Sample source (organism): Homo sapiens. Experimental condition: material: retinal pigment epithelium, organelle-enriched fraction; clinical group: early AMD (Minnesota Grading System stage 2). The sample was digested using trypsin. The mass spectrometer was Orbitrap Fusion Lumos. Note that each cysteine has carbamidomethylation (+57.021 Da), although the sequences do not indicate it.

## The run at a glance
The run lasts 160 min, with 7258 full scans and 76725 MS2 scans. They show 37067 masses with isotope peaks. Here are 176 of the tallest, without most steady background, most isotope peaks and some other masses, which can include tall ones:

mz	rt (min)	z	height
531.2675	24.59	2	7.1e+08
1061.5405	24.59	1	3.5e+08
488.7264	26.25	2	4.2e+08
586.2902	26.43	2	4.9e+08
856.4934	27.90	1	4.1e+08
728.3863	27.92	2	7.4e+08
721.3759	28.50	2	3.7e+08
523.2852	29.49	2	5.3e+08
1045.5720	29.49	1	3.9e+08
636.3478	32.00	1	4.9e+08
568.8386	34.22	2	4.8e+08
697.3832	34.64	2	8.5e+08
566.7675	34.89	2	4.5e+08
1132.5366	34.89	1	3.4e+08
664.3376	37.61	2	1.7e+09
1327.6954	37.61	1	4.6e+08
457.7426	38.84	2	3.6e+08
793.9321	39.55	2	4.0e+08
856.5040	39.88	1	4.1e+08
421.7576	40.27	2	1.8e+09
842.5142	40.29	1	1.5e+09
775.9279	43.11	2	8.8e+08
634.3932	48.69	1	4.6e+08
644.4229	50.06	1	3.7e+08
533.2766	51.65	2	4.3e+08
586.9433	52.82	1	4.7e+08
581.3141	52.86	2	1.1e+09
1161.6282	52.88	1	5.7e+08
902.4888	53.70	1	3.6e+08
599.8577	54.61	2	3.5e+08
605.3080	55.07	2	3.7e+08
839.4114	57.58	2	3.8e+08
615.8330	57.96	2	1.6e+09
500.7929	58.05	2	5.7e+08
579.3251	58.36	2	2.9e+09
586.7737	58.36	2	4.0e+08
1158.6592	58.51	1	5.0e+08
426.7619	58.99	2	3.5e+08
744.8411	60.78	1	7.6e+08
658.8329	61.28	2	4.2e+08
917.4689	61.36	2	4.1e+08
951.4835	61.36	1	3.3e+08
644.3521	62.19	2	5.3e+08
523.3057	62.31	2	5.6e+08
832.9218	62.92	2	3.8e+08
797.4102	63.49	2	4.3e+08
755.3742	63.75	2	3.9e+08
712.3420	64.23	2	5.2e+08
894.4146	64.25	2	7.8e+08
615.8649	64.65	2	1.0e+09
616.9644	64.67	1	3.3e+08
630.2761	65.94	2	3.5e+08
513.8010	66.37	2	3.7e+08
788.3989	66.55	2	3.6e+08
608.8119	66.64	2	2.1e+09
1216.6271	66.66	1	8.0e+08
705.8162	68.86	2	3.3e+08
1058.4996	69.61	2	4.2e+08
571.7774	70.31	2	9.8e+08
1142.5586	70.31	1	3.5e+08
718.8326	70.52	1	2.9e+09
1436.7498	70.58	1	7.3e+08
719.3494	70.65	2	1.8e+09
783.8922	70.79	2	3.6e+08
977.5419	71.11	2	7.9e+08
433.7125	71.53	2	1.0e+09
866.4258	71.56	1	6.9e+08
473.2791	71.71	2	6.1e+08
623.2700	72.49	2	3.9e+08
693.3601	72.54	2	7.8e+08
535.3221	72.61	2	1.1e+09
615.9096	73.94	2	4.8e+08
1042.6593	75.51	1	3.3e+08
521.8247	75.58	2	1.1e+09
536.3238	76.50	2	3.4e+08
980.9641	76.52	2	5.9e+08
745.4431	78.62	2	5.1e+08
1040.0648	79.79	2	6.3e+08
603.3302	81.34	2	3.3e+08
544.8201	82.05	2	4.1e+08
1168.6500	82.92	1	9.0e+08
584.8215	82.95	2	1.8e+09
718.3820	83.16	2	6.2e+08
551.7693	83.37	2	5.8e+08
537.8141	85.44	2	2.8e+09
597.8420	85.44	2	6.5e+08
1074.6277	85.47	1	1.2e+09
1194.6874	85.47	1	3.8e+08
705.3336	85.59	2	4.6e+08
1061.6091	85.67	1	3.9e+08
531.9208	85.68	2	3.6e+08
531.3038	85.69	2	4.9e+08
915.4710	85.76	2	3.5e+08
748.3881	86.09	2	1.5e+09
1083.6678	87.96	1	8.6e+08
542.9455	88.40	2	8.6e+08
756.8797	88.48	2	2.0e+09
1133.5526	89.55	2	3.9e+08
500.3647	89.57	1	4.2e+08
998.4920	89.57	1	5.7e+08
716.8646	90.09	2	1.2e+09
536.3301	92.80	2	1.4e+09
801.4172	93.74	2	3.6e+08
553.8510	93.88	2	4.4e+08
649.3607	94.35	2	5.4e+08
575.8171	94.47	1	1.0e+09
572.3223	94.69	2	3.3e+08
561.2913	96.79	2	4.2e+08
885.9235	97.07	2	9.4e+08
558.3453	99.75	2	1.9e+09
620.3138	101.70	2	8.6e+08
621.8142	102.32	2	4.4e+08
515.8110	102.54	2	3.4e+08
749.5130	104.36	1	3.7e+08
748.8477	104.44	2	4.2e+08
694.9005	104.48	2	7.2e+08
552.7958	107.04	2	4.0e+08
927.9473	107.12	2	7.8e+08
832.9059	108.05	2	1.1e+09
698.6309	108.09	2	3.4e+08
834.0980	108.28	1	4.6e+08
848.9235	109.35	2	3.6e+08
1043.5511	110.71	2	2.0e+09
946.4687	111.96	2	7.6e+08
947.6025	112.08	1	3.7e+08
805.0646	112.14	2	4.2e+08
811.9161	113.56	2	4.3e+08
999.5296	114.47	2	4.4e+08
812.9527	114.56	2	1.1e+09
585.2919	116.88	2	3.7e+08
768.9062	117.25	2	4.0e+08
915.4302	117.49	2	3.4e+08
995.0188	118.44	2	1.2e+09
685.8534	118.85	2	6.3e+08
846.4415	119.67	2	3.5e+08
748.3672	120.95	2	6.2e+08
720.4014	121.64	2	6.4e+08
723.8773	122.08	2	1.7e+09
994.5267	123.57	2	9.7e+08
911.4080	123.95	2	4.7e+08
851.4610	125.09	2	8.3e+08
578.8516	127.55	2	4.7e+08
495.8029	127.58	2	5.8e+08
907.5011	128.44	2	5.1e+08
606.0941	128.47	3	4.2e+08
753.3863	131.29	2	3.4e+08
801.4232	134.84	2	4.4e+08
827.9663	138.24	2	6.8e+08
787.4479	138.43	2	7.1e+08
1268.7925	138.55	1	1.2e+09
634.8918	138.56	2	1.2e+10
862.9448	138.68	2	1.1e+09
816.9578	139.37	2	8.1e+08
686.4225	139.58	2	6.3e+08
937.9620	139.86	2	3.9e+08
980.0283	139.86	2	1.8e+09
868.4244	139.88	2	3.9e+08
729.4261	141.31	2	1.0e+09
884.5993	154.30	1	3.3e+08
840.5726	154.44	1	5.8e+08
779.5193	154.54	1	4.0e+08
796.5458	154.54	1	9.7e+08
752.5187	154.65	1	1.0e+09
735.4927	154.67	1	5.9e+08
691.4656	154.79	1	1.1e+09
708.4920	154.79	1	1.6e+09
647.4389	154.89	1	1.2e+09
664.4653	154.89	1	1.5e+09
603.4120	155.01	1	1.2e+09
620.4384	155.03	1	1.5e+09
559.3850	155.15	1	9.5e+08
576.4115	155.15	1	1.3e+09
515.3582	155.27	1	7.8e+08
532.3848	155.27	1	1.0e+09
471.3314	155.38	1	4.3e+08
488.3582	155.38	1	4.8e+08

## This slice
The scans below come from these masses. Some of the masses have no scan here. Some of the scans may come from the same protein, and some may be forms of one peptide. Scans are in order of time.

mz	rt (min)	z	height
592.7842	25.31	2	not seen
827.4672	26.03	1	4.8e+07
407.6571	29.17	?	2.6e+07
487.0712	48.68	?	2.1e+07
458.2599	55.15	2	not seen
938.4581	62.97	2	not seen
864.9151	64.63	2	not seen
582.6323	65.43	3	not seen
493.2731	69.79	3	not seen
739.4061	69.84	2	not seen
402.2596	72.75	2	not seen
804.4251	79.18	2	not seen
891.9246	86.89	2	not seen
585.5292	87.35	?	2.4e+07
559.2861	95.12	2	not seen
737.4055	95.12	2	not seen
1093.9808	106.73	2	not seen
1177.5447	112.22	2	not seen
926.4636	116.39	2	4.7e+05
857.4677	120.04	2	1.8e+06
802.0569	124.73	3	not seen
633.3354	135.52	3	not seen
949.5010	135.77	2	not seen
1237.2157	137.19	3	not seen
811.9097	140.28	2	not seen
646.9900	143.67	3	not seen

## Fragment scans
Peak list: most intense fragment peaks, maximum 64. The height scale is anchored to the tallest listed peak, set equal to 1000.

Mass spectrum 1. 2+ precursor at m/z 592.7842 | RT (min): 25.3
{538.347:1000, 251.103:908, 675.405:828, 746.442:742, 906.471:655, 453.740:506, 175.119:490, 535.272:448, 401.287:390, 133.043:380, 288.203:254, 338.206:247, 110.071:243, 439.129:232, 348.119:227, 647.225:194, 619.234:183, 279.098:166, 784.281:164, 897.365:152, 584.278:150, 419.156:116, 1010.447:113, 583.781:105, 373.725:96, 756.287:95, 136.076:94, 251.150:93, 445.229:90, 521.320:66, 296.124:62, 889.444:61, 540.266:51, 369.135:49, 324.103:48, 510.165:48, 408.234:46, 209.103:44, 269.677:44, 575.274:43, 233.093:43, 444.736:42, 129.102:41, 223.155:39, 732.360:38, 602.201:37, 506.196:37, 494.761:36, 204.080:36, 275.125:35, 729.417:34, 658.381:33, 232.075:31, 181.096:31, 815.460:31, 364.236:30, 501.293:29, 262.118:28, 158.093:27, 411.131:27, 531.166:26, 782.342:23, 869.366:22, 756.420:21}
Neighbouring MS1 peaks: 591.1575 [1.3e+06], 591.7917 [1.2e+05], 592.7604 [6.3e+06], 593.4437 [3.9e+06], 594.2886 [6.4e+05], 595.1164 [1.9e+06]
Rank 1: DYCAHHLIR, 0.99
From: NADH dehydrogenase [ubiquinone] 1 beta subcomplex subunit 7 (NDUFB7, P17568)
Annotation:
{538.347:1000 y4, 251.103:908 a2, 675.405:828 y5, 746.442:742 y6, 906.471:655 y7, 453.740:506 y7(2+), 175.119:490 y1, 535.272:448 y8(2+), 401.287:390 y3, 133.043:380 imm(C(cam)), 288.203:254 y2, 338.206:247 y5(2+), 110.071:243 imm(H), 439.129:232 b3, 348.119:227 ?, 647.225:194 b5, 619.234:183 a5, 279.098:166 b2, 784.281:164 b6, 897.365:152 b7, 584.278:150 parent-NH3(2+), 419.156:116 ?, 1010.447:113 b8, 583.781:105 parent-H2O(2+), 373.725:96 y6(2+), 756.287:95 a6, 136.076:94 imm(Y), 251.150:93 int HL, 445.229:90 y7-NH3(2+), 521.320:66 y4-NH3, 296.124:62 ?, 889.444:61 y7-NH3, 540.266:51 ?, 369.135:49 int CAH, 324.103:48 int YC, 510.165:48 b4, 408.234:46 ?, 209.103:44 int AH, 269.677:44 y4(2+), 575.274:43 ?, 233.093:43 ?, 444.736:42 ?, 129.102:41 ?, 223.155:39 int HL-CO, 732.360:38 ?, 602.201:37 ?, 506.196:37 int CAHH, 494.761:36 ?, 204.080:36 int CA-CO, 275.125:35 int HH, 729.417:34 y6-NH3, 658.381:33 y5-NH3, 232.075:31 int CA, 181.096:31 ?, 815.460:31 ?, 364.236:30 int HLI, 501.293:29 int HHLI, 262.118:28 ?, 158.093:27 y1-NH3, 411.131:27 a3, 531.166:26 ?, 782.342:23 ?, 869.366:22 ?, 756.420:21 ?}

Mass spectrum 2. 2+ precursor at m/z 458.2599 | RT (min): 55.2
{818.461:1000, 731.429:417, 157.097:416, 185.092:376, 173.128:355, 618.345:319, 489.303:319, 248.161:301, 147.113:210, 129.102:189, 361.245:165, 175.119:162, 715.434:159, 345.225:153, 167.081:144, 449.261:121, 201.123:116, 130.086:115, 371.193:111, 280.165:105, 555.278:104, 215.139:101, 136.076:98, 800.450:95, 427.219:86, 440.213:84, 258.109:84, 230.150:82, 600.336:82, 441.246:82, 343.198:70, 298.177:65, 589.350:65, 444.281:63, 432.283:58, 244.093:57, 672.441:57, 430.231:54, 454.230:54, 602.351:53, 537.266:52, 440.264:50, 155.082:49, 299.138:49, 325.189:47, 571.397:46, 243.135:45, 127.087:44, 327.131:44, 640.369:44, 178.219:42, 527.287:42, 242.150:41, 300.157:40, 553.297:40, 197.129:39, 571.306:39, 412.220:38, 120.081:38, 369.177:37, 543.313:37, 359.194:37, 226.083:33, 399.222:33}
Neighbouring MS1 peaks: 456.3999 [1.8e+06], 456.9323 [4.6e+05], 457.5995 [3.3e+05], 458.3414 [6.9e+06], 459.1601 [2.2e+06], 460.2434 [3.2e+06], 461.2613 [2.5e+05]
Rank 1: PSLEGALTK, 0.99
From: Ermin (ERMN, Q8TAM6)
Annotation:
{818.461:1000 y8, 731.429:417 y7, 157.097:416 a2, 185.092:376 b2, 173.128:355 int SL-CO, 618.345:319 y6, 489.303:319 y5, 248.161:301 y2, 147.113:210 y1, 129.102:189 y1-H2O, 361.245:165 y3, 175.119:162 ?, 715.434:159 ?, 345.225:153 ?, 167.081:144 b2-H2O, 449.261:121 ?, 201.123:116 int SL, 130.086:115 y1-NH3, 371.193:111 int LEGA, 280.165:105 b3-H2O, 555.278:104 b6, 215.139:101 int LT, 136.076:98 ?, 800.450:95 y8-H2O, 427.219:86 b4, 440.213:84 ?, 258.109:84 int EGA, 230.150:82 y2-H2O, 600.336:82 y6-H2O, 441.246:82 ?, 343.198:70 int GALT, 298.177:65 b3, 589.350:65 ?, 444.281:63 ?, 432.283:58 y4, 244.093:57 ?, 672.441:57 ?, 430.231:54 ?, 454.230:54 ?, 602.351:53 ?, 537.266:52 b6-H2O, 440.264:50 ?, 155.082:49 ?, 299.138:49 ?, 325.189:47 ?, 571.397:46 ?, 243.135:45 int LE, 127.087:44 ?, 327.131:44 ?, 640.369:44 ?, 178.219:42 ?, 527.287:42 ?, 242.150:41 int GAL, 300.157:40 int LEG, 553.297:40 ?, 197.129:39 int LT-H2O, 571.306:39 ?, 412.220:38 ?, 120.081:38 ?, 369.177:37 ?, 543.313:37 ?, 359.194:37 ?, 226.083:33 ?, 399.222:33 a4}

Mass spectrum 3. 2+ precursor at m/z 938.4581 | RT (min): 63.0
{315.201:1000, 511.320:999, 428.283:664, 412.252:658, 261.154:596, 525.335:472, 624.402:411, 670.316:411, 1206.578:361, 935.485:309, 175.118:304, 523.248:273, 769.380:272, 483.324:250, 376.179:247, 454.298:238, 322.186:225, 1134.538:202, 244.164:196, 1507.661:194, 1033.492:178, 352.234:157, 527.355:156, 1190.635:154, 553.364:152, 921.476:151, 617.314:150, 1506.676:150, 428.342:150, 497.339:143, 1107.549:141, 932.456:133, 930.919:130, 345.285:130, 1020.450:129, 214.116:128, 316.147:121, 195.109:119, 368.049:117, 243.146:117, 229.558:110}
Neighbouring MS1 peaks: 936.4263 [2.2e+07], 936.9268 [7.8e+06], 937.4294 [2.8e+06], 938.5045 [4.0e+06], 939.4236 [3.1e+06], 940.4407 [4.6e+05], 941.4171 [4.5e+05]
Rank 1: KIQDEQTTYVFFDNK, 0.99
From: Junctional adhesion molecule C (JAM3, Q9BX67)
Annotation:
{315.201:1000 ?, 511.320:999 ?, 428.283:664 ?, 412.252:658 ?, 261.154:596 y2, 525.335:472 ?, 624.402:411 ?, 670.316:411 y5, 1206.578:361 b10, 935.485:309 ?, 175.118:304 ?, 523.248:273 y4, 769.380:272 y6, 483.324:250 ?, 376.179:247 y3, 454.298:238 ?, 322.186:225 ?, 1134.538:202 y9, 244.164:196 ?, 1507.661:194 ?, 1033.492:178 y8, 352.234:157 b3-H2O, 527.355:156 ?, 1190.635:154 ?, 553.364:152 ?, 921.476:151 ?, 617.314:150 ?, 1506.676:150 y12, 428.342:150 ?, 497.339:143 ?, 1107.549:141 ?, 932.456:133 y7, 930.919:130 ?, 345.285:130 ?, 1020.450:129 ?, 214.116:128 ?, 316.147:121 ?, 195.109:119 ?, 368.049:117 ?, 243.146:117 y2-H2O, 229.558:110 ?}

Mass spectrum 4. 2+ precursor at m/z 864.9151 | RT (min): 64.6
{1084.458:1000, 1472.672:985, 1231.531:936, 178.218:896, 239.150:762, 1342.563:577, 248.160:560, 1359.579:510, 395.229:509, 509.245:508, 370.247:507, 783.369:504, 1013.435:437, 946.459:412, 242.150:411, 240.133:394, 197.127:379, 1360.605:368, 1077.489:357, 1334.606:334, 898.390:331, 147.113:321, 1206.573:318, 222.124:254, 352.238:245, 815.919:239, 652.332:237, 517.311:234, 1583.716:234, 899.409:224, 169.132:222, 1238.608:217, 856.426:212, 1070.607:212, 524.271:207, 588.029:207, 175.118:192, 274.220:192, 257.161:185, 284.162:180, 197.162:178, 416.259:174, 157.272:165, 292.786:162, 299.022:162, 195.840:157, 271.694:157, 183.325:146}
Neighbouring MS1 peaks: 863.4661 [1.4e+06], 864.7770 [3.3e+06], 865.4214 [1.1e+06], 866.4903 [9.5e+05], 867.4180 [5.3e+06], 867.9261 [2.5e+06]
Rank 1: KQIQFADDMQEFTK, 0.99
From: S-adenosylhomocysteine hydrolase-like protein 1 (AHCYL1, O43865)
Annotation:
{1084.458:1000 y9, 1472.672:985 y12, 1231.531:936 y10, 178.218:896 ?, 239.150:762 b2-H2O, 1342.563:577 y11-NH3, 248.160:560 y2, 1359.579:510 y11, 395.229:509 y3, 509.245:508 ?, 370.247:507 b3, 783.369:504 y6, 1013.435:437 y8, 946.459:412 b8, 242.150:411 int QI, 240.133:394 b2-NH3, 197.127:379 ?, 1360.605:368 ?, 1077.489:357 b9, 1334.606:334 b11, 898.390:331 y7, 147.113:321 y1, 1206.573:318 ?, 222.124:254 ?, 352.238:245 b3-H2O, 815.919:239 ?, 652.332:237 y5, 517.311:234 ?, 1583.716:234 y13-NH3, 899.409:224 ?, 169.132:222 ?, 1238.608:217 ?, 856.426:212 ?, 1070.607:212 ?, 524.271:207 y4, 588.029:207 ?, 175.118:192 ?, 274.220:192 ?, 257.161:185 b2, 284.162:180 ?, 197.162:178 ?, 416.259:174 ?, 157.272:165 ?, 292.786:162 ?, 299.022:162 ?, 195.840:157 ?, 271.694:157 ?, 183.325:146 ?}

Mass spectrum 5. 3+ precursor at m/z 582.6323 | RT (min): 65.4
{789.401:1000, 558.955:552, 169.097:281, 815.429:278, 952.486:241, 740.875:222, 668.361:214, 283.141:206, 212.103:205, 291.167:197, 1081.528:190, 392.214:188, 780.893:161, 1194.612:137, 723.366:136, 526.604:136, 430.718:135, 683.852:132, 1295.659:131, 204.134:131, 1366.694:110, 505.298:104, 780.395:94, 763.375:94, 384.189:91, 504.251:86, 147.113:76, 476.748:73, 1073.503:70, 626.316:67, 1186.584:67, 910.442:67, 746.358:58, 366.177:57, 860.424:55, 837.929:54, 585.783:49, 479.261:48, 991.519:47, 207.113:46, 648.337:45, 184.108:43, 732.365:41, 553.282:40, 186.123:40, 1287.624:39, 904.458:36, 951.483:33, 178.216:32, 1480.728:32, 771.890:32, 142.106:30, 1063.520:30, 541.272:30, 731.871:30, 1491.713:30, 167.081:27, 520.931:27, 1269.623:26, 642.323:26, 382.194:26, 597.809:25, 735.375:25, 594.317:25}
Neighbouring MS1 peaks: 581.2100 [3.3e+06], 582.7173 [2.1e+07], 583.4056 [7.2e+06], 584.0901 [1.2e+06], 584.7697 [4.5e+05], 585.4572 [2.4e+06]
Rank 1: APPNATLEHFYLTSGK, 0.99
From: Ceramide synthase 2 (CERS2, Q96G23)
Annotation:
{789.401:1000 y14(2+), 558.955:552 y15(3+), 169.097:281 b2, 815.429:278 y7, 952.486:241 y8, 740.875:222 y13(2+), 668.361:214 y6, 283.141:206 int PNA, 212.103:205 int PN, 291.167:197 y3, 1081.528:190 y9, 392.214:188 y4, 780.893:161 y14-NH3(2+), 1194.612:137 y10, 723.366:136 ?, 526.604:136 y14(3+), 430.718:135 ?, 683.852:132 y12(2+), 1295.659:131 y11, 204.134:131 y2, 1366.694:110 y12, 505.298:104 y5, 780.395:94 y14-H2O(2+), 763.375:94 b14-NH3(2+), 384.189:91 int PNAT, 504.251:86 ?, 147.113:76 y1, 476.748:73 y8(2+), 1073.503:70 ?, 626.316:67 int PNATLE, 1186.584:67 ?, 910.442:67 ?, 746.358:58 ?, 366.177:57 ?, 860.424:55 ?, 837.929:54 y15(2+), 585.783:49 ?, 479.261:48 ?, 991.519:47 ?, 207.113:46 ?, 648.337:45 y11(2+), 184.108:43 int PN-CO, 732.365:41 y13-NH3(2+), 553.282:40 ?, 186.123:40 y2-H2O, 1287.624:39 ?, 904.458:36 ?, 951.483:33 ?, 178.216:32 ?, 1480.728:32 y13, 771.890:32 b14(2+), 142.106:30 ?, 1063.520:30 y9-H2O, 541.272:30 y9(2+), 731.871:30 y13-H2O(2+), 1491.713:30 ?, 167.081:27 ?, 520.931:27 ?, 1269.623:26 ?, 642.323:26 ?, 382.194:26 ?, 597.809:25 y10(2+), 735.375:25 ?, 594.317:25 ?}

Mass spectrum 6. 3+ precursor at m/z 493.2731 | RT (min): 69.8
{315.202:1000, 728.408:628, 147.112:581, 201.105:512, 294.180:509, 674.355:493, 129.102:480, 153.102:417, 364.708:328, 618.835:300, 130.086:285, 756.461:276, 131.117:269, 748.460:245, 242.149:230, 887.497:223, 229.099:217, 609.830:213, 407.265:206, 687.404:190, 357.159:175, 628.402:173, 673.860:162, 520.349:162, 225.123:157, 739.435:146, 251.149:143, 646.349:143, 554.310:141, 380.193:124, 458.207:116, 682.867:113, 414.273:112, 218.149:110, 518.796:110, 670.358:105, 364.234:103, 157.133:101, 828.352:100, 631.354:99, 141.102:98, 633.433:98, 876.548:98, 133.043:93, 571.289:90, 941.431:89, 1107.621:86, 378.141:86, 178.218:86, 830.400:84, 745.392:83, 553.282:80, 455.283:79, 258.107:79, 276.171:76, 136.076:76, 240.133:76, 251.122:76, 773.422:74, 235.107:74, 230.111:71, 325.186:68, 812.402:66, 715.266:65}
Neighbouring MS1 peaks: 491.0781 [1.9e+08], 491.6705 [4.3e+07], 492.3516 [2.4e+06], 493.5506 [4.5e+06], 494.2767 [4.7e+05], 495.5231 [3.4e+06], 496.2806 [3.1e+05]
Rank 1: LQEACKDILLFK, 0.99
From: cAMP-dependent protein kinase type II-alpha regulatory subunit (PRKAR2A, P13861) (or a close relative)
Annotation:
{315.202:1000 ?, 728.408:628 ?, 147.112:581 y1, 201.105:512 ?, 294.180:509 y2, 674.355:493 y11-NH3(2+), 129.102:480 y1-H2O, 153.102:417 ?, 364.708:328 ?, 618.835:300 y10(2+), 130.086:285 y1-NH3, 756.461:276 ?, 131.117:269 ?, 748.460:245 y6, 242.149:230 b2, 887.497:223 ?, 229.099:217 ?, 609.830:213 y10-H2O(2+), 407.265:206 y3, 687.404:190 ?, 357.159:175 ?, 628.402:173 ?, 673.860:162 y11-H2O(2+), 520.349:162 y4, 225.123:157 b2-NH3, 739.435:146 ?, 251.149:143 ?, 646.349:143 ?, 554.310:141 y9(2+), 380.193:124 ?, 458.207:116 ?, 682.867:113 y11(2+), 414.273:112 ?, 218.149:110 ?, 518.796:110 y8(2+), 670.358:105 ?, 364.234:103 ?, 157.133:101 ?, 828.352:100 b7-NH3, 631.354:99 ?, 141.102:98 ?, 633.433:98 y5, 876.548:98 y7, 133.043:93 imm(C(cam)), 571.289:90 ?, 941.431:89 b8-NH3, 1107.621:86 y9, 378.141:86 ?, 178.218:86 ?, 830.400:84 ?, 745.392:83 ?, 553.282:80 ?, 455.283:79 int DILL, 258.107:79 ?, 276.171:76 y2-H2O, 136.076:76 ?, 240.133:76 ?, 251.122:76 ?, 773.422:74 ?, 235.107:74 ?, 230.111:71 ?, 325.186:68 ?, 812.402:66 ?, 715.266:65 ?}

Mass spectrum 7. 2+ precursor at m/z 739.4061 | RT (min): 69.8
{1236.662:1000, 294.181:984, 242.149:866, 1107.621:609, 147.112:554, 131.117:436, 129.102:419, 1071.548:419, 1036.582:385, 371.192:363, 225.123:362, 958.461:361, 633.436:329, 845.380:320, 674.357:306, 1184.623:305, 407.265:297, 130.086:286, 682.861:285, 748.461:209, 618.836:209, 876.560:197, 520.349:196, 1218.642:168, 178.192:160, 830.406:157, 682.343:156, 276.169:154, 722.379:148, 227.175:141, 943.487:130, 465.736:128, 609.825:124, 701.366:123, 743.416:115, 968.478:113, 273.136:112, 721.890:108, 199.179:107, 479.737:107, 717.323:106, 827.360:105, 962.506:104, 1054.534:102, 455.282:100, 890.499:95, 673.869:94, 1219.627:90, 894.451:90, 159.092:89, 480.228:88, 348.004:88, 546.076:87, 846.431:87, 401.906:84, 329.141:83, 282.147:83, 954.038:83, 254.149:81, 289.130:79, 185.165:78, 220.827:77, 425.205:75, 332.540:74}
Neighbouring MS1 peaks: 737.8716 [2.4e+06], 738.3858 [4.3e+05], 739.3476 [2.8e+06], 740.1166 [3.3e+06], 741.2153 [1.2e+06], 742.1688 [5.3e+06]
The same neutral mass as scan 6, in a different charge state and at about the same time. Recurring here: scan 6's y3, y4, y5, y6, y7, y9, y10(2+) and y11(2+).
Rank 1: LQEACKDILLFK, 0.99
From: cAMP-dependent protein kinase type II-alpha regulatory subunit (PRKAR2A, P13861) (or a close relative)
Annotation:
{1236.662:1000 y10, 294.181:984 y2, 242.149:866 b2, 1107.621:609 y9, 147.112:554 y1, 131.117:436 ?, 129.102:419 y1-H2O, 1071.548:419 b9, 1036.582:385 y8, 371.192:363 b3, 225.123:362 b2-NH3, 958.461:361 b8, 633.436:329 y5, 845.380:320 b7, 674.357:306 y11-NH3(2+), 1184.623:305 b10, 407.265:297 y3, 130.086:286 y1-NH3, 682.861:285 y11(2+), 748.461:209 y6, 618.836:209 y10(2+), 876.560:197 y7, 520.349:196 y4, 1218.642:168 y10-H2O, 178.192:160 ?, 830.406:157 ?, 682.343:156 ?, 276.169:154 y2-H2O, 722.379:148 ?, 227.175:141 int IL, 943.487:130 ?, 465.736:128 ?, 609.825:124 y10-H2O(2+), 701.366:123 ?, 743.416:115 ?, 968.478:113 ?, 273.136:112 ?, 721.890:108 ?, 199.179:107 int IL-CO, 479.737:107 b8(2+), 717.323:106 ?, 827.360:105 ?, 962.506:104 ?, 1054.534:102 ?, 455.282:100 int DILL, 890.499:95 ?, 673.869:94 ?, 1219.627:90 y10-NH3, 894.451:90 ?, 159.092:89 ?, 480.228:88 ?, 348.004:88 ?, 546.076:87 ?, 846.431:87 ?, 401.906:84 ?, 329.141:83 ?, 282.147:83 ?, 954.038:83 ?, 254.149:81 ?, 289.130:79 int CK, 185.165:78 ?, 220.827:77 ?, 425.205:75 b4-NH3, 332.540:74 ?}

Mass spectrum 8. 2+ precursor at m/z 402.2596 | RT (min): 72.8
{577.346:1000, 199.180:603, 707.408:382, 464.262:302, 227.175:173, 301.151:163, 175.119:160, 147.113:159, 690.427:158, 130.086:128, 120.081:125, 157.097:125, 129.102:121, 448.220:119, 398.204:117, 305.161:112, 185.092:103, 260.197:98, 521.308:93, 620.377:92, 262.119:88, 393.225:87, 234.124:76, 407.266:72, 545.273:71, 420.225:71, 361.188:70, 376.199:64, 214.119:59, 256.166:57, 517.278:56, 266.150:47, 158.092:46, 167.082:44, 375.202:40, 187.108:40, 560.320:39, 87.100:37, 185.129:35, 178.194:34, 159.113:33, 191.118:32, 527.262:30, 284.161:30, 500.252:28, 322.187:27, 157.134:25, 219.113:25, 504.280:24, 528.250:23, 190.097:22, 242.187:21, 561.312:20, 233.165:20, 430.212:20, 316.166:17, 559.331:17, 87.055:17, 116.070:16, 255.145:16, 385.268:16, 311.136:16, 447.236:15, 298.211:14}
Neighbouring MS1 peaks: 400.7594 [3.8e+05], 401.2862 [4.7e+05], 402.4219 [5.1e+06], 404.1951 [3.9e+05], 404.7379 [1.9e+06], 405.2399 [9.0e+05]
Rank 1: IILAAFR, 0.99
From: V-type proton ATPase subunit H (ATP6V1H, Q9UI12)
Annotation:
{577.346:1000 y5, 199.180:603 a2, 707.408:382 ?, 464.262:302 y4, 227.175:173 b2, 301.151:163 ?, 175.119:160 y1, 147.113:159 ?, 690.427:158 y6, 130.086:128 ?, 120.081:125 imm(F), 157.097:125 ?, 129.102:121 ?, 448.220:119 ?, 398.204:117 ?, 305.161:112 y2-NH3, 185.092:103 ?, 260.197:98 ?, 521.308:93 ?, 620.377:92 ?, 262.119:88 ?, 393.225:87 y3, 234.124:76 ?, 407.266:72 ?, 545.273:71 ?, 420.225:71 ?, 361.188:70 ?, 376.199:64 y3-NH3, 214.119:59 ?, 256.166:57 int LAA, 517.278:56 ?, 266.150:47 ?, 158.092:46 y1-NH3, 167.082:44 ?, 375.202:40 ?, 187.108:40 ?, 560.320:39 y5-NH3, 87.100:37 ?, 185.129:35 int LA, 178.194:34 ?, 159.113:33 ?, 191.118:32 int AF-CO, 527.262:30 ?, 284.161:30 ?, 500.252:28 ?, 322.187:27 y2, 157.134:25 int LA-CO, 219.113:25 int AF, 504.280:24 ?, 528.250:23 ?, 190.097:22 ?, 242.187:21 ?, 561.312:20 ?, 233.165:20 ?, 430.212:20 ?, 316.166:17 ?, 559.331:17 ?, 87.055:17 ?, 116.070:16 ?, 255.145:16 ?, 385.268:16 ?, 311.136:16 ?, 447.236:15 y4-NH3, 298.211:14 int ILA}

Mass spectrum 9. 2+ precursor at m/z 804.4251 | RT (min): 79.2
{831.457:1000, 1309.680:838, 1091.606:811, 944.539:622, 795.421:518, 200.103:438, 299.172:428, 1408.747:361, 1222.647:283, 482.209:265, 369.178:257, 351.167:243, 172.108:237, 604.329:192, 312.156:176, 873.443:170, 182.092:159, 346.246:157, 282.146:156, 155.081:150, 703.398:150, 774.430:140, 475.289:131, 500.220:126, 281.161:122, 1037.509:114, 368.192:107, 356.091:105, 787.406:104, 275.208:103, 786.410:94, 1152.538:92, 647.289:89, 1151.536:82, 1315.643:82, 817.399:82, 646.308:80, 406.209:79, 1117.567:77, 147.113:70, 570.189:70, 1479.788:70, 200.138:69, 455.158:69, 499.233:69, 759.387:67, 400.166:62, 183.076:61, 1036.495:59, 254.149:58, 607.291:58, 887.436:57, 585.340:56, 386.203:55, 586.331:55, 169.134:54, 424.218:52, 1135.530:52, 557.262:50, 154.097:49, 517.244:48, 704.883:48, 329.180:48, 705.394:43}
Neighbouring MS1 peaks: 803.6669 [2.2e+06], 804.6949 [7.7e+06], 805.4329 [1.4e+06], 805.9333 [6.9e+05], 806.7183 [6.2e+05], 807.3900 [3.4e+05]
Rank 1: QAVSMFLGAVEEAKK, 0.99
From: Alpha-aminoadipic semialdehyde dehydrogenase (ALDH7A1, P49419)
Annotation:
{831.457:1000 y8, 1309.680:838 y12, 1091.606:811 y10, 944.539:622 y9, 795.421:518 parent-H2O(2+), 200.103:438 b2, 299.172:428 b3, 1408.747:361 y13, 1222.647:283 y11, 482.209:265 ?, 369.178:257 b4-NH3, 351.167:243 ?, 172.108:237 a2, 604.329:192 y5, 312.156:176 ?, 873.443:170 ?, 182.092:159 b2-H2O, 346.246:157 y3, 282.146:156 b3-NH3, 155.081:150 ?, 703.398:150 y6, 774.430:140 y7, 475.289:131 y4, 500.220:126 b5-NH3, 281.161:122 b3-H2O, 1037.509:114 ?, 368.192:107 b4-H2O, 356.091:105 ?, 787.406:104 ?, 275.208:103 y2, 786.410:94 ?, 1152.538:92 ?, 647.289:89 b6-NH3, 1151.536:82 ?, 1315.643:82 b13-H2O, 817.399:82 b8-NH3, 646.308:80 b6-H2O, 406.209:79 ?, 1117.567:77 ?, 147.113:70 y1, 570.189:70 ?, 1479.788:70 y14, 200.138:69 int AK, 455.158:69 ?, 499.233:69 b5-H2O, 759.387:67 b7-H2O, 400.166:62 ?, 183.076:61 b2-NH3, 1036.495:59 ?, 254.149:58 ?, 607.291:58 ?, 887.436:57 b9-H2O, 585.340:56 ?, 386.203:55 b4, 586.331:55 ?, 169.134:54 ?, 424.218:52 ?, 1135.530:52 ?, 557.262:50 ?, 154.097:49 ?, 517.244:48 b5, 704.883:48 y13(2+), 329.180:48 int EAK, 705.394:43 ?}

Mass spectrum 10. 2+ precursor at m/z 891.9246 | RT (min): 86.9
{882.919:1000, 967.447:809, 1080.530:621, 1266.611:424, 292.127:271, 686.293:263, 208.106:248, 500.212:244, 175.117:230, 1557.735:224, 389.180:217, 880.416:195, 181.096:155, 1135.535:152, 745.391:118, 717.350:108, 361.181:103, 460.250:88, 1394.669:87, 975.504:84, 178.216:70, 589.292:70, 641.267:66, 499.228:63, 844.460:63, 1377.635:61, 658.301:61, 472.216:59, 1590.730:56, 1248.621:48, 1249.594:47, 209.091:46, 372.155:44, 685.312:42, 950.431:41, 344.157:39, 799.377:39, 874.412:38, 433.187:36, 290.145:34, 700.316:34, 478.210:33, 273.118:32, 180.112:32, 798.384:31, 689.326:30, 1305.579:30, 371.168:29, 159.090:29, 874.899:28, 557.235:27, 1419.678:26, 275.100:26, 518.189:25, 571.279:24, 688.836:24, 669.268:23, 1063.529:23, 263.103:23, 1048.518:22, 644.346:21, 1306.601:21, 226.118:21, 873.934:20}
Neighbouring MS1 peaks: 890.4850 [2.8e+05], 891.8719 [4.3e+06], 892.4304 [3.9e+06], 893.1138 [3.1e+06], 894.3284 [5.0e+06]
Rank 1: QPYQWLSYQEVADR, 0.99
From: Long-chain-fatty-acid--CoA ligase 6 (ACSL6, Q9UKU0)
Annotation:
{882.919:1000 parent-H2O(2+), 967.447:809 y8, 1080.530:621 y9, 1266.611:424 y10, 292.127:271 int YQ, 686.293:263 b5-NH3, 208.106:248 b2-H2O, 500.212:244 b4-NH3, 175.117:230 y1, 1557.735:224 y12, 389.180:217 b3, 880.416:195 y7, 181.096:155 ?, 1135.535:152 ?, 745.391:118 ?, 717.350:108 y6, 361.181:103 y3, 460.250:88 y4, 1394.669:87 y11, 975.504:84 ?, 178.216:70 ?, 589.292:70 y5, 641.267:66 ?, 499.228:63 b4-H2O, 844.460:63 ?, 1377.635:61 y11-NH3, 658.301:61 ?, 472.216:59 ?, 1590.730:56 b13-H2O, 1248.621:48 ?, 1249.594:47 y10-NH3, 209.091:46 b2-NH3, 372.155:44 b3-NH3, 685.312:42 b5-H2O, 950.431:41 ?, 344.157:39 y3-NH3, 799.377:39 b6-NH3, 874.412:38 ?, 433.187:36 ?, 290.145:34 y2, 700.316:34 y6-NH3, 478.210:33 int YQW, 273.118:32 y2-NH3, 180.112:32 ?, 798.384:31 b6-H2O, 689.326:30 y11-NH3(2+), 1305.579:30 b10-H2O, 371.168:29 b3-H2O, 159.090:29 imm(W), 874.899:28 ?, 557.235:27 ?, 1419.678:26 ?, 275.100:26 ?, 518.189:25 ?, 571.279:24 y5-H2O, 688.836:24 y11-H2O(2+), 669.268:23 ?, 1063.529:23 ?, 263.103:23 ?, 1048.518:22 ?, 644.346:21 ?, 1306.601:21 ?, 226.118:21 b2, 873.934:20 ?}

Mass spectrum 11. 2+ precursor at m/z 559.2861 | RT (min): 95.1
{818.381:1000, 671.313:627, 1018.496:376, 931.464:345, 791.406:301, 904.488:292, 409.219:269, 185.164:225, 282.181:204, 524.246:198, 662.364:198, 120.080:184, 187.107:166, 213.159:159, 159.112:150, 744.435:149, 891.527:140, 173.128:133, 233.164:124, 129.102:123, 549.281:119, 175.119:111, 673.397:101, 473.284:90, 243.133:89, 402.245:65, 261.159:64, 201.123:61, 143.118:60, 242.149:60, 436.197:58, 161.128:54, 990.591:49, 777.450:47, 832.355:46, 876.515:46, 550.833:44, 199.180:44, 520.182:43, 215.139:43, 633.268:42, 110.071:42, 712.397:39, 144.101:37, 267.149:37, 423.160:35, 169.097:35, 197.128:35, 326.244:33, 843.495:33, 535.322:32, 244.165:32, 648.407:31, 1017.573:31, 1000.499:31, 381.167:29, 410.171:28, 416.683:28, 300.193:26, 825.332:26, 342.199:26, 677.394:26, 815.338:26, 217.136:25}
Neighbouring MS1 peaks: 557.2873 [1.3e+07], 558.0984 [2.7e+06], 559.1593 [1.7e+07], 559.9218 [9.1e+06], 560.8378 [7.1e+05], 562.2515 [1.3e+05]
Rank 1: VSIFFDYAR, 0.99
From: V-type proton ATPase subunit H (ATP6V1H, Q9UI12)
Annotation:
{818.381:1000 y6, 671.313:627 y5, 1018.496:376 y8, 931.464:345 y7, 791.406:301 ?, 904.488:292 ?, 409.219:269 y3, 185.164:225 ?, 282.181:204 b3-H2O, 524.246:198 y4, 662.364:198 ?, 120.080:184 imm(F), 187.107:166 b2, 213.159:159 ?, 159.112:150 a2, 744.435:149 ?, 891.527:140 ?, 173.128:133 int SI-CO, 233.164:124 int IF-CO, 129.102:123 ?, 549.281:119 ?, 175.119:111 y1, 673.397:101 ?, 473.284:90 ?, 243.133:89 ?, 402.245:65 ?, 261.159:64 int IF, 201.123:61 int SI, 143.118:60 ?, 242.149:60 ?, 436.197:58 ?, 161.128:54 ?, 990.591:49 ?, 777.450:47 ?, 832.355:46 ?, 876.515:46 ?, 550.833:44 ?, 199.180:44 ?, 520.182:43 ?, 215.139:43 ?, 633.268:42 ?, 110.071:42 ?, 712.397:39 ?, 144.101:37 ?, 267.149:37 ?, 423.160:35 ?, 169.097:35 b2-H2O, 197.128:35 ?, 326.244:33 ?, 843.495:33 ?, 535.322:32 ?, 244.165:32 ?, 648.407:31 ?, 1017.573:31 ?, 1000.499:31 ?, 381.167:29 ?, 410.171:28 int FFD, 416.683:28 ?, 300.193:26 b3, 825.332:26 ?, 342.199:26 ?, 677.394:26 ?, 815.338:26 ?, 217.136:25 ?}
Likely interfering peptide: VLIEILCTR, 2+, precursor 558.82. Ions: b2 213.159, b3 326.244, y3 436.197, y4 549.281, y5 662.364, y6 791.406, y7 904.488, y8 1017.573

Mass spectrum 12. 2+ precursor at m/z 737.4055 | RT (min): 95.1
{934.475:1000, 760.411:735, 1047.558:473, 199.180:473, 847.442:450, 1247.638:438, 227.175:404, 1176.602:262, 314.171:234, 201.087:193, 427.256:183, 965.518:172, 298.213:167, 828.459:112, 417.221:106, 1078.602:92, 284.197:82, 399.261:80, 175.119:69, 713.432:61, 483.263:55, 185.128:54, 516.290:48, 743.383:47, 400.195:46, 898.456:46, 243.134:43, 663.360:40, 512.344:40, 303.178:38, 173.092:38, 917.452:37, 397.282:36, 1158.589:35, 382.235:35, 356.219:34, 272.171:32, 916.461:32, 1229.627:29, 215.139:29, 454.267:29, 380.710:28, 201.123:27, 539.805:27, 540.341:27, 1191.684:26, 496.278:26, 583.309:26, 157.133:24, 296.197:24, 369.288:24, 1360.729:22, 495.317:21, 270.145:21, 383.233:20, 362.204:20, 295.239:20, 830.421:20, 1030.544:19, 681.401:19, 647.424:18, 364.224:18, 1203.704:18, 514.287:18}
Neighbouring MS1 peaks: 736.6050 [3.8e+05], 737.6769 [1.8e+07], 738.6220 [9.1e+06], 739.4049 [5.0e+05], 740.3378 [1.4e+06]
Rank 1: LLAELSSPFVNQR, 0.99
From: TLC domain-containing protein 4 (TLCD4, Q96MV1)
Annotation:
{934.475:1000 y8, 760.411:735 y6, 1047.558:473 y9, 199.180:473 a2, 847.442:450 y7, 1247.638:438 y11, 227.175:404 b2, 1176.602:262 y10, 314.171:234 int LAE, 201.087:193 int AE, 427.256:183 b4, 965.518:172 ?, 298.213:167 b3, 828.459:112 ?, 417.221:106 y3, 1078.602:92 ?, 284.197:82 ?, 399.261:80 a4, 175.119:69 y1, 713.432:61 ?, 483.263:55 ?, 185.128:54 int LA, 516.290:48 y4, 743.383:47 y6-NH3, 400.195:46 y3-NH3, 898.456:46 ?, 243.134:43 int EL, 663.360:40 y5, 512.344:40 a5, 303.178:38 y2, 173.092:38 int AE-CO, 917.452:37 y8-NH3, 397.282:36 ?, 1158.589:35 y10-H2O, 382.235:35 ?, 356.219:34 ?, 272.171:32 ?, 916.461:32 y8-H2O, 1229.627:29 y11-H2O, 215.139:29 int EL-CO, 454.267:29 ?, 380.710:28 y6(2+), 201.123:27 int LS, 539.805:27 ?, 540.341:27 b5, 1191.684:26 ?, 496.278:26 ?, 583.309:26 ?, 157.133:24 int LA-CO, 296.197:24 ?, 369.288:24 ?, 1360.729:22 y12, 495.317:21 ?, 270.145:21 ?, 383.233:20 ?, 362.204:20 ?, 295.239:20 ?, 830.421:20 y7-NH3, 1030.544:19 ?, 681.401:19 ?, 647.424:18 ?, 364.224:18 ?, 1203.704:18 ?, 514.287:18 ?}
Likely interfering peptide: LGLLLHDSIQIPR, 2+, precursor 737.94. Ions: y2 272.171, b3 284.197, b4 397.282, b6 647.424, y6 713.432, y7 828.459, y8 965.518, y9 1078.602, y10 1191.684, b11 1203.704

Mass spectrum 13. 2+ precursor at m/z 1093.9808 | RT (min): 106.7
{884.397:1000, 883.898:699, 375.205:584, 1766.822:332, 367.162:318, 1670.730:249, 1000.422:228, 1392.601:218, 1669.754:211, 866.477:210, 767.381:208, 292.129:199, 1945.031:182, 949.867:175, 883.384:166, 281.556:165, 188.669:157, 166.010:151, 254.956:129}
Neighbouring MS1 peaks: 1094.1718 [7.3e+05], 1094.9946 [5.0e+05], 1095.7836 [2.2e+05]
Rank 1: SGFEPPGDIEFEDYTQPMK, 0.90
From: Formin-binding protein 1 (FNBP1, Q96RU3)
Annotation:
{884.397:1000 y15(2+) M+1, 883.898:699 y15(2+), 375.205:584 y3, 1766.822:332 y15, 367.162:318 int PPGD, 1670.730:249 ?, 1000.422:228 ?, 1392.601:218 ?, 1669.754:211 y14, 866.477:210 ?, 767.381:208 y6, 292.129:199 b3, 1945.031:182 ?, 949.867:175 ?, 883.384:166 ?, 281.556:165 ?, 188.669:157 ?, 166.010:151 ?, 254.956:129 ?}

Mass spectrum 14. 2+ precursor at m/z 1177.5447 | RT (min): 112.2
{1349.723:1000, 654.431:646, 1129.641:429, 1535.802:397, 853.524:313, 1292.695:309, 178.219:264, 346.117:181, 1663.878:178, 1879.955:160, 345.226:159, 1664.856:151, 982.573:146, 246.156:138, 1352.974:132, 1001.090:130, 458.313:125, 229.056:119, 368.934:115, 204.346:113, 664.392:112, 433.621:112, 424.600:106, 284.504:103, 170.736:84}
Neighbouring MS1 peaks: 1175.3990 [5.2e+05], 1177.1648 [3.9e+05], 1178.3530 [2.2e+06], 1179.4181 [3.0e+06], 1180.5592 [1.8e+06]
Rank 1: ECGQTDQWGYFEAQPVLVAR, 0.99
From: Claudin-23 (CLDN23, Q96B33)
Annotation:
{1349.723:1000 y12, 654.431:646 y6, 1129.641:429 y10, 1535.802:397 y13, 853.524:313 y8, 1292.695:309 y11, 178.219:264 ?, 346.117:181 int CGQ, 1663.878:178 y14, 1879.955:160 y16, 345.226:159 y3, 1664.856:151 ?, 982.573:146 y9, 246.156:138 y2, 1352.974:132 ?, 1001.090:130 ?, 458.313:125 y4, 229.056:119 ?, 368.934:115 ?, 204.346:113 ?, 664.392:112 ?, 433.621:112 ?, 424.600:106 ?, 284.504:103 ?, 170.736:84 ?}

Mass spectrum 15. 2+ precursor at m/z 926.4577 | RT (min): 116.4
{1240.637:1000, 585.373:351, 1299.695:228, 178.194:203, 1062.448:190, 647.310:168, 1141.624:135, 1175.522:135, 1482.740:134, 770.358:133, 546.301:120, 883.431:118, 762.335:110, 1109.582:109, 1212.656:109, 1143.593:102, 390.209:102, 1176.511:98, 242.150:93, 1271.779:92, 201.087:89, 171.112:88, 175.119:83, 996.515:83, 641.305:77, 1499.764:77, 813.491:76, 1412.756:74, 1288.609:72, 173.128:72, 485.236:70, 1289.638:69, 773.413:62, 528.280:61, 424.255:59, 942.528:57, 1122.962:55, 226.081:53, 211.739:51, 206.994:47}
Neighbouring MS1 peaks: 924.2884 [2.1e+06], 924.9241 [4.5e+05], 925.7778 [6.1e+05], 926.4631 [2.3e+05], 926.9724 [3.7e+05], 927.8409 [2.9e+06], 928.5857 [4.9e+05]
Rank 1: SIYSLILGQDN[Deamidated]AADQSR, 0.90
From: ER membrane protein complex subunit 3 (EMC3, Q9P0I2)
Annotation:
{1240.637:1000 ?, 585.373:351 ?, 1299.695:228 ?, 178.194:203 ?, 1062.448:190 y10, 647.310:168 y6, 1141.624:135 ?, 1175.522:135 y11, 1482.740:134 ?, 770.358:133 ?, 546.301:120 ?, 883.431:118 ?, 762.335:110 y7, 1109.582:109 ?, 1212.656:109 ?, 1143.593:102 ?, 390.209:102 y3, 1176.511:98 ?, 242.150:93 ?, 1271.779:92 ?, 201.087:89 ?, 171.112:88 ?, 175.119:83 y1, 996.515:83 ?, 641.305:77 ?, 1499.764:77 ?, 813.491:76 ?, 1412.756:74 ?, 1288.609:72 y12, 173.128:72 a2, 485.236:70 ?, 1289.638:69 ?, 773.413:62 ?, 528.280:61 ?, 424.255:59 ?, 942.528:57 ?, 1122.962:55 ?, 226.081:53 ?, 211.739:51 ?, 206.994:47 ?}

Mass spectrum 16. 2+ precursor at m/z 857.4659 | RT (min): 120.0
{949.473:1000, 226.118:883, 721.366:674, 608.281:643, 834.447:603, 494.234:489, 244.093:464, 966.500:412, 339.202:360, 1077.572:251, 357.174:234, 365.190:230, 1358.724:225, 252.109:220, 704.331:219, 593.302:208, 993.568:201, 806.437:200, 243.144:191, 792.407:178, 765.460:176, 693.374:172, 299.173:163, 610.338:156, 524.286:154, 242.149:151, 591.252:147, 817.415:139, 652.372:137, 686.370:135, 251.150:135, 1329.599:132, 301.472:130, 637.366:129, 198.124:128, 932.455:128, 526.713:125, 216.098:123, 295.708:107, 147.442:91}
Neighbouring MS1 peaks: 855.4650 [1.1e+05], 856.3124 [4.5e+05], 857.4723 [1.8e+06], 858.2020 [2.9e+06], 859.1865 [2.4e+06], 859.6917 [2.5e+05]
Rank 1: LAHTTLTLAAVQDGFR, 0.50
From: Rhotekin (RTKN, Q9BST9), if the peptide is right
Annotation:
{949.473:1000 ?, 226.118:883 ?, 721.366:674 y6, 608.281:643 ?, 834.447:603 ?, 494.234:489 y4, 244.093:464 ?, 966.500:412 ?, 339.202:360 ?, 1077.572:251 y10, 357.174:234 ?, 365.190:230 ?, 1358.724:225 ?, 252.109:220 ?, 704.331:219 y6-NH3, 593.302:208 ?, 993.568:201 b10, 806.437:200 ?, 243.144:191 ?, 792.407:178 y7, 765.460:176 ?, 693.374:172 ?, 299.173:163 int AVQ, 610.338:156 ?, 524.286:154 b5, 242.149:151 int AAV, 591.252:147 ?, 817.415:139 ?, 652.372:137 ?, 686.370:135 ?, 251.150:135 ?, 1329.599:132 ?, 301.472:130 ?, 637.366:129 b6, 198.124:128 ?, 932.455:128 ?, 526.713:125 ?, 216.098:123 ?, 295.708:107 ?, 147.442:91 ?}

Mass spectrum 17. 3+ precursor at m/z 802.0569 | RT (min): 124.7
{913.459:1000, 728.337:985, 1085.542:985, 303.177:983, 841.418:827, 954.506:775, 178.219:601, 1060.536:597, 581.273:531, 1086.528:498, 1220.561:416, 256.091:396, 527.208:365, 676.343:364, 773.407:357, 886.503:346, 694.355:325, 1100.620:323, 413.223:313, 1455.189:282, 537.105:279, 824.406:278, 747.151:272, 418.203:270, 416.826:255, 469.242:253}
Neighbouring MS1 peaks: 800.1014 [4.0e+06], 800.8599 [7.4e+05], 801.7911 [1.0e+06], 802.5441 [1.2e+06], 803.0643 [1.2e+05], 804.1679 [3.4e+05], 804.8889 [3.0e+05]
Rank 1: QAPTAPGAPGEDQVMLIFYDQR, 0.90
From: Isoform 2 of Phosphatidylinositol N-acetylglucosaminyltransferase subunit Q (PIGQ, Q9BRB3-2) (or a close relative)
Annotation:
{913.459:1000 ?, 728.337:985 y5, 1085.542:985 y8, 303.177:983 y2, 841.418:827 y6, 954.506:775 y7, 178.219:601 ?, 1060.536:597 ?, 581.273:531 y4, 1086.528:498 ?, 1220.561:416 b13, 256.091:396 ?, 527.208:365 int PGEDQ, 676.343:364 b8-H2O, 773.407:357 b9-H2O, 886.503:346 ?, 694.355:325 b8, 1100.620:323 ?, 413.223:313 ?, 1455.189:282 ?, 537.105:279 ?, 824.406:278 y6-NH3, 747.151:272 ?, 418.203:270 y3, 416.826:255 ?, 469.242:253 b5}

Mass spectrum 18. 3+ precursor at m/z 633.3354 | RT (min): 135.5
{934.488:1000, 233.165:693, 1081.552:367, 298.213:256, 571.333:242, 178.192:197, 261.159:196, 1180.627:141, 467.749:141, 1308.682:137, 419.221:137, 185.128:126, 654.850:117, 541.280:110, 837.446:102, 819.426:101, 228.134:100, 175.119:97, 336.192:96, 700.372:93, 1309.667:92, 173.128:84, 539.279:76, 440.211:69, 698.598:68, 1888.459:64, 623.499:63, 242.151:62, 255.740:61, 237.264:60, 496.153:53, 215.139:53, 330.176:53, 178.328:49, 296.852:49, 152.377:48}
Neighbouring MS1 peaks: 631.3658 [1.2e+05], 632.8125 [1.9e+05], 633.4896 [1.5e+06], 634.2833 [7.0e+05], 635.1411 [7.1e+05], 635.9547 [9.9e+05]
Rank 1: FLESLGAVFPHEPWLR, 0.99
From: Isoform 2 of Phosphatidylinositol N-acetylglucosaminyltransferase subunit Q (PIGQ, Q9BRB3-2) (or a close relative)
Annotation:
{934.488:1000 y7, 233.165:693 a2, 1081.552:367 y8, 298.213:256 ?, 571.333:242 y4, 178.192:197 ?, 261.159:196 b2, 1180.627:141 y9, 467.749:141 y7(2+), 1308.682:137 y11, 419.221:137 y6(2+), 185.128:126 ?, 654.850:117 y11(2+), 541.280:110 y8(2+), 837.446:102 y6, 819.426:101 y14(2+), 228.134:100 int GAV, 175.119:97 y1, 336.192:96 ?, 700.372:93 y5, 1309.667:92 b12-H2O, 173.128:84 ?, 539.279:76 ?, 440.211:69 ?, 698.598:68 ?, 1888.459:64 ?, 623.499:63 ?, 242.151:62 int LGA, 255.740:61 ?, 237.264:60 ?, 496.153:53 ?, 215.139:53 ?, 330.176:53 ?, 178.328:49 ?, 296.852:49 ?, 152.377:48 ?}

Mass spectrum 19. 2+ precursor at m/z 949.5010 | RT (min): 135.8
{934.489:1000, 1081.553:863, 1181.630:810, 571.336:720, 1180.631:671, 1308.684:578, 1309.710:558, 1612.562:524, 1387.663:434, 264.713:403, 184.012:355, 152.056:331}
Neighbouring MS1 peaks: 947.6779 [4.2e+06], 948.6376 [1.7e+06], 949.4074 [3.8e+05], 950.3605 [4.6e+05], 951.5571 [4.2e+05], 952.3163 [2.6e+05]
The same neutral mass as scan 18, in a different charge state and at about the same time. Recurring here: scan 18's y4, y7, y8, y9 and y11.
Rank 1: FLESLGAVFPHEPWLR, 0.90
From: Isoform 2 of Phosphatidylinositol N-acetylglucosaminyltransferase subunit Q (PIGQ, Q9BRB3-2) (or a close relative)
Annotation:
{934.489:1000 y7, 1081.553:863 y8, 1181.630:810 y9 M+1, 571.336:720 y4, 1180.631:671 y9, 1308.684:578 y11, 1309.710:558 ?, 1612.562:524 ?, 1387.663:434 ?, 264.713:403 ?, 184.012:355 ?, 152.056:331 ?}

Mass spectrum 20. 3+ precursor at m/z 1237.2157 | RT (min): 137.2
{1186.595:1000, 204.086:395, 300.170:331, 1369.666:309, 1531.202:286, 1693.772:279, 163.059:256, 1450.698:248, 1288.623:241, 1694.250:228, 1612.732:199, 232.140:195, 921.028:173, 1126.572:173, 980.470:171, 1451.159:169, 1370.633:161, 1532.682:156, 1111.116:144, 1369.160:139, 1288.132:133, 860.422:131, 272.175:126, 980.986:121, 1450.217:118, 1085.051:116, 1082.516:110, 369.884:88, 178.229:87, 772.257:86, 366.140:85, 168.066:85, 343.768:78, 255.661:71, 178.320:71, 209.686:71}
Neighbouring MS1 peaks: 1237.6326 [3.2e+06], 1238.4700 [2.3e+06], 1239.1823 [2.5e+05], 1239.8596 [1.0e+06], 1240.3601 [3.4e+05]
Rank 1: unassigned

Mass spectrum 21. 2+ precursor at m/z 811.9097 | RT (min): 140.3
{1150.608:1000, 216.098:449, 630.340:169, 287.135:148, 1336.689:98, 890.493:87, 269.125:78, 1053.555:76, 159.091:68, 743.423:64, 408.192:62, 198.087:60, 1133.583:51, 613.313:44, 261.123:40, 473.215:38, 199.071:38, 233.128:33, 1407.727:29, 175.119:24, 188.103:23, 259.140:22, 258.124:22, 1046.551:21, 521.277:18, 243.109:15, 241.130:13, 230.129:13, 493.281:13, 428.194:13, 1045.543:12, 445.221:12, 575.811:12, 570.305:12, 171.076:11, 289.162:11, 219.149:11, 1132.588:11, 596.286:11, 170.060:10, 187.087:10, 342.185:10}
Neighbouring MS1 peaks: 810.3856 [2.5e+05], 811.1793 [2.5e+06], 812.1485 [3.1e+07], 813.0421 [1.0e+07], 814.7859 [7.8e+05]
Rank 1: NTAWPYFLPMLNR, 0.99
From: V-type proton ATPase subunit H (ATP6V1H, Q9UI12)
Annotation:
{1150.608:1000 y9, 216.098:449 b2, 630.340:169 y5, 287.135:148 b3, 1336.689:98 y10, 890.493:87 y7, 269.125:78 b3-H2O, 1053.555:76 y8, 159.091:68 imm(W), 743.423:64 y6, 408.192:62 int PYF, 198.087:60 b2-H2O, 1133.583:51 y9-NH3, 613.313:44 y5-NH3, 261.123:40 int PY, 473.215:38 b4, 199.071:38 b2-NH3, 233.128:33 int PY-CO, 1407.727:29 y11, 175.119:24 y1, 188.103:23 a2, 259.140:22 a3, 258.124:22 int AW, 1046.551:21 ?, 521.277:18 int PYFL, 243.109:15 ?, 241.130:13 ?, 230.129:13 int AW-CO, 493.281:13 ?, 428.194:13 ?, 1045.543:12 ?, 445.221:12 a4, 575.811:12 y9(2+), 570.305:12 ?, 171.076:11 ?, 289.162:11 y2, 219.149:11 ?, 1132.588:11 ?, 596.286:11 ?, 170.060:10 ?, 187.087:10 ?, 342.185:10 int LPM}

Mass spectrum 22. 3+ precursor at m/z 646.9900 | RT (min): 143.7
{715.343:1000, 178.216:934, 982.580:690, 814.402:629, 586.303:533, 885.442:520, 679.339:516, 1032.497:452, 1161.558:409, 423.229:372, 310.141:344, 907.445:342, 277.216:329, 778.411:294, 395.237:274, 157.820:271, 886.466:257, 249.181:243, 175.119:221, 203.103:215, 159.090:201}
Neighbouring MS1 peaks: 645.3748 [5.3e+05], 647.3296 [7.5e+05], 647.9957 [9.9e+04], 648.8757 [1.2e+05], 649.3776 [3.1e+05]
Rank 1: QQPPDLVEFAVEYFTR, 0.99
From: cAMP-dependent protein kinase type II-alpha regulatory subunit (PRKAR2A, P13861)
Annotation:
{715.343:1000 y5, 178.216:934 ?, 982.580:690 ?, 814.402:629 y6, 586.303:533 y4, 885.442:520 y7, 679.339:516 b6, 1032.497:452 y8, 1161.558:409 y9, 423.229:372 y3, 310.141:344 int PPD, 907.445:342 b8, 277.216:329 ?, 778.411:294 b7, 395.237:274 ?, 157.820:271 ?, 886.466:257 ?, 249.181:243 ?, 175.119:221 y1, 203.103:215 ?, 159.090:201 ?}

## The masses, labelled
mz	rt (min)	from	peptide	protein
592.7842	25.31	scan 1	DYCAHHLIR	NDUFB7
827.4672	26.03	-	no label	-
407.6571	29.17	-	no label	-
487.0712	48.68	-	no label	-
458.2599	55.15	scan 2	PSLEGALTK	ERMN
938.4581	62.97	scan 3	KIQDEQTTYVFFDNK	JAM3
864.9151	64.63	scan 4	KQIQFADDMQEFTK	AHCYL1
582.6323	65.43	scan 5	APPNATLEHFYLTSGK	CERS2
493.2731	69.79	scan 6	LQEACKDILLFK	PRKAR2A (or a close relative)
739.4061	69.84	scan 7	LQEACKDILLFK	PRKAR2A (or a close relative)
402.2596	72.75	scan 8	IILAAFR	ATP6V1H
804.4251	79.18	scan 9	QAVSMFLGAVEEAKK	ALDH7A1
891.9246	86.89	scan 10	QPYQWLSYQEVADR	ACSL6
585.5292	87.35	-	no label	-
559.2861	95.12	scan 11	VSIFFDYAR	ATP6V1H
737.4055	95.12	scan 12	LLAELSSPFVNQR	TLCD4
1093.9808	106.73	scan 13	SGFEPPGDIEFEDYTQPMK	FNBP1
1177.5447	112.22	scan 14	ECGQTDQWGYFEAQPVLVAR	CLDN23
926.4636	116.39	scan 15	SIYSLILGQDN[Deamidated]AADQSR	EMC3
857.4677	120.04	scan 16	LAHTTLTLAAVQDGFR (only a guess)	RTKN, if the peptide is right
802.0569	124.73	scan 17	QAPTAPGAPGEDQVMLIFYDQR	PIGQ (or a close relative)
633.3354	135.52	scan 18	FLESLGAVFPHEPWLR	PIGQ (or a close relative)
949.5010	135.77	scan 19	FLESLGAVFPHEPWLR	PIGQ (or a close relative)
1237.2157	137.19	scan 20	no label	-
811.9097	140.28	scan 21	NTAWPYFLPMLNR	ATP6V1H
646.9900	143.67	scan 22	QQPPDLVEFAVEYFTR	PRKAR2A

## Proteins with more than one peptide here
- Scans 6, 7 and 22: 2 peptides of cAMP-dependent protein kinase type II-alpha regulatory subunit (PRKAR2A, P13861). These scans cover residues 24-39 and 130-141 of its 404 residues. 1 of the peptides could also come from a close relative.
- Scans 8, 11 and 21: 3 peptides of V-type proton ATPase subunit H (ATP6V1H, Q9UI12). These scans cover residues 108-116, 120-132 and 284-290 of its 483 residues.
- Scans 17, 18 and 19: 2 peptides of Isoform 2 of Phosphatidylinositol N-acetylglucosaminyltransferase subunit Q (PIGQ, Q9BRB3-2). These scans cover residues 80-95 and 113-134 of its 581 residues. Each could also come from a close relative.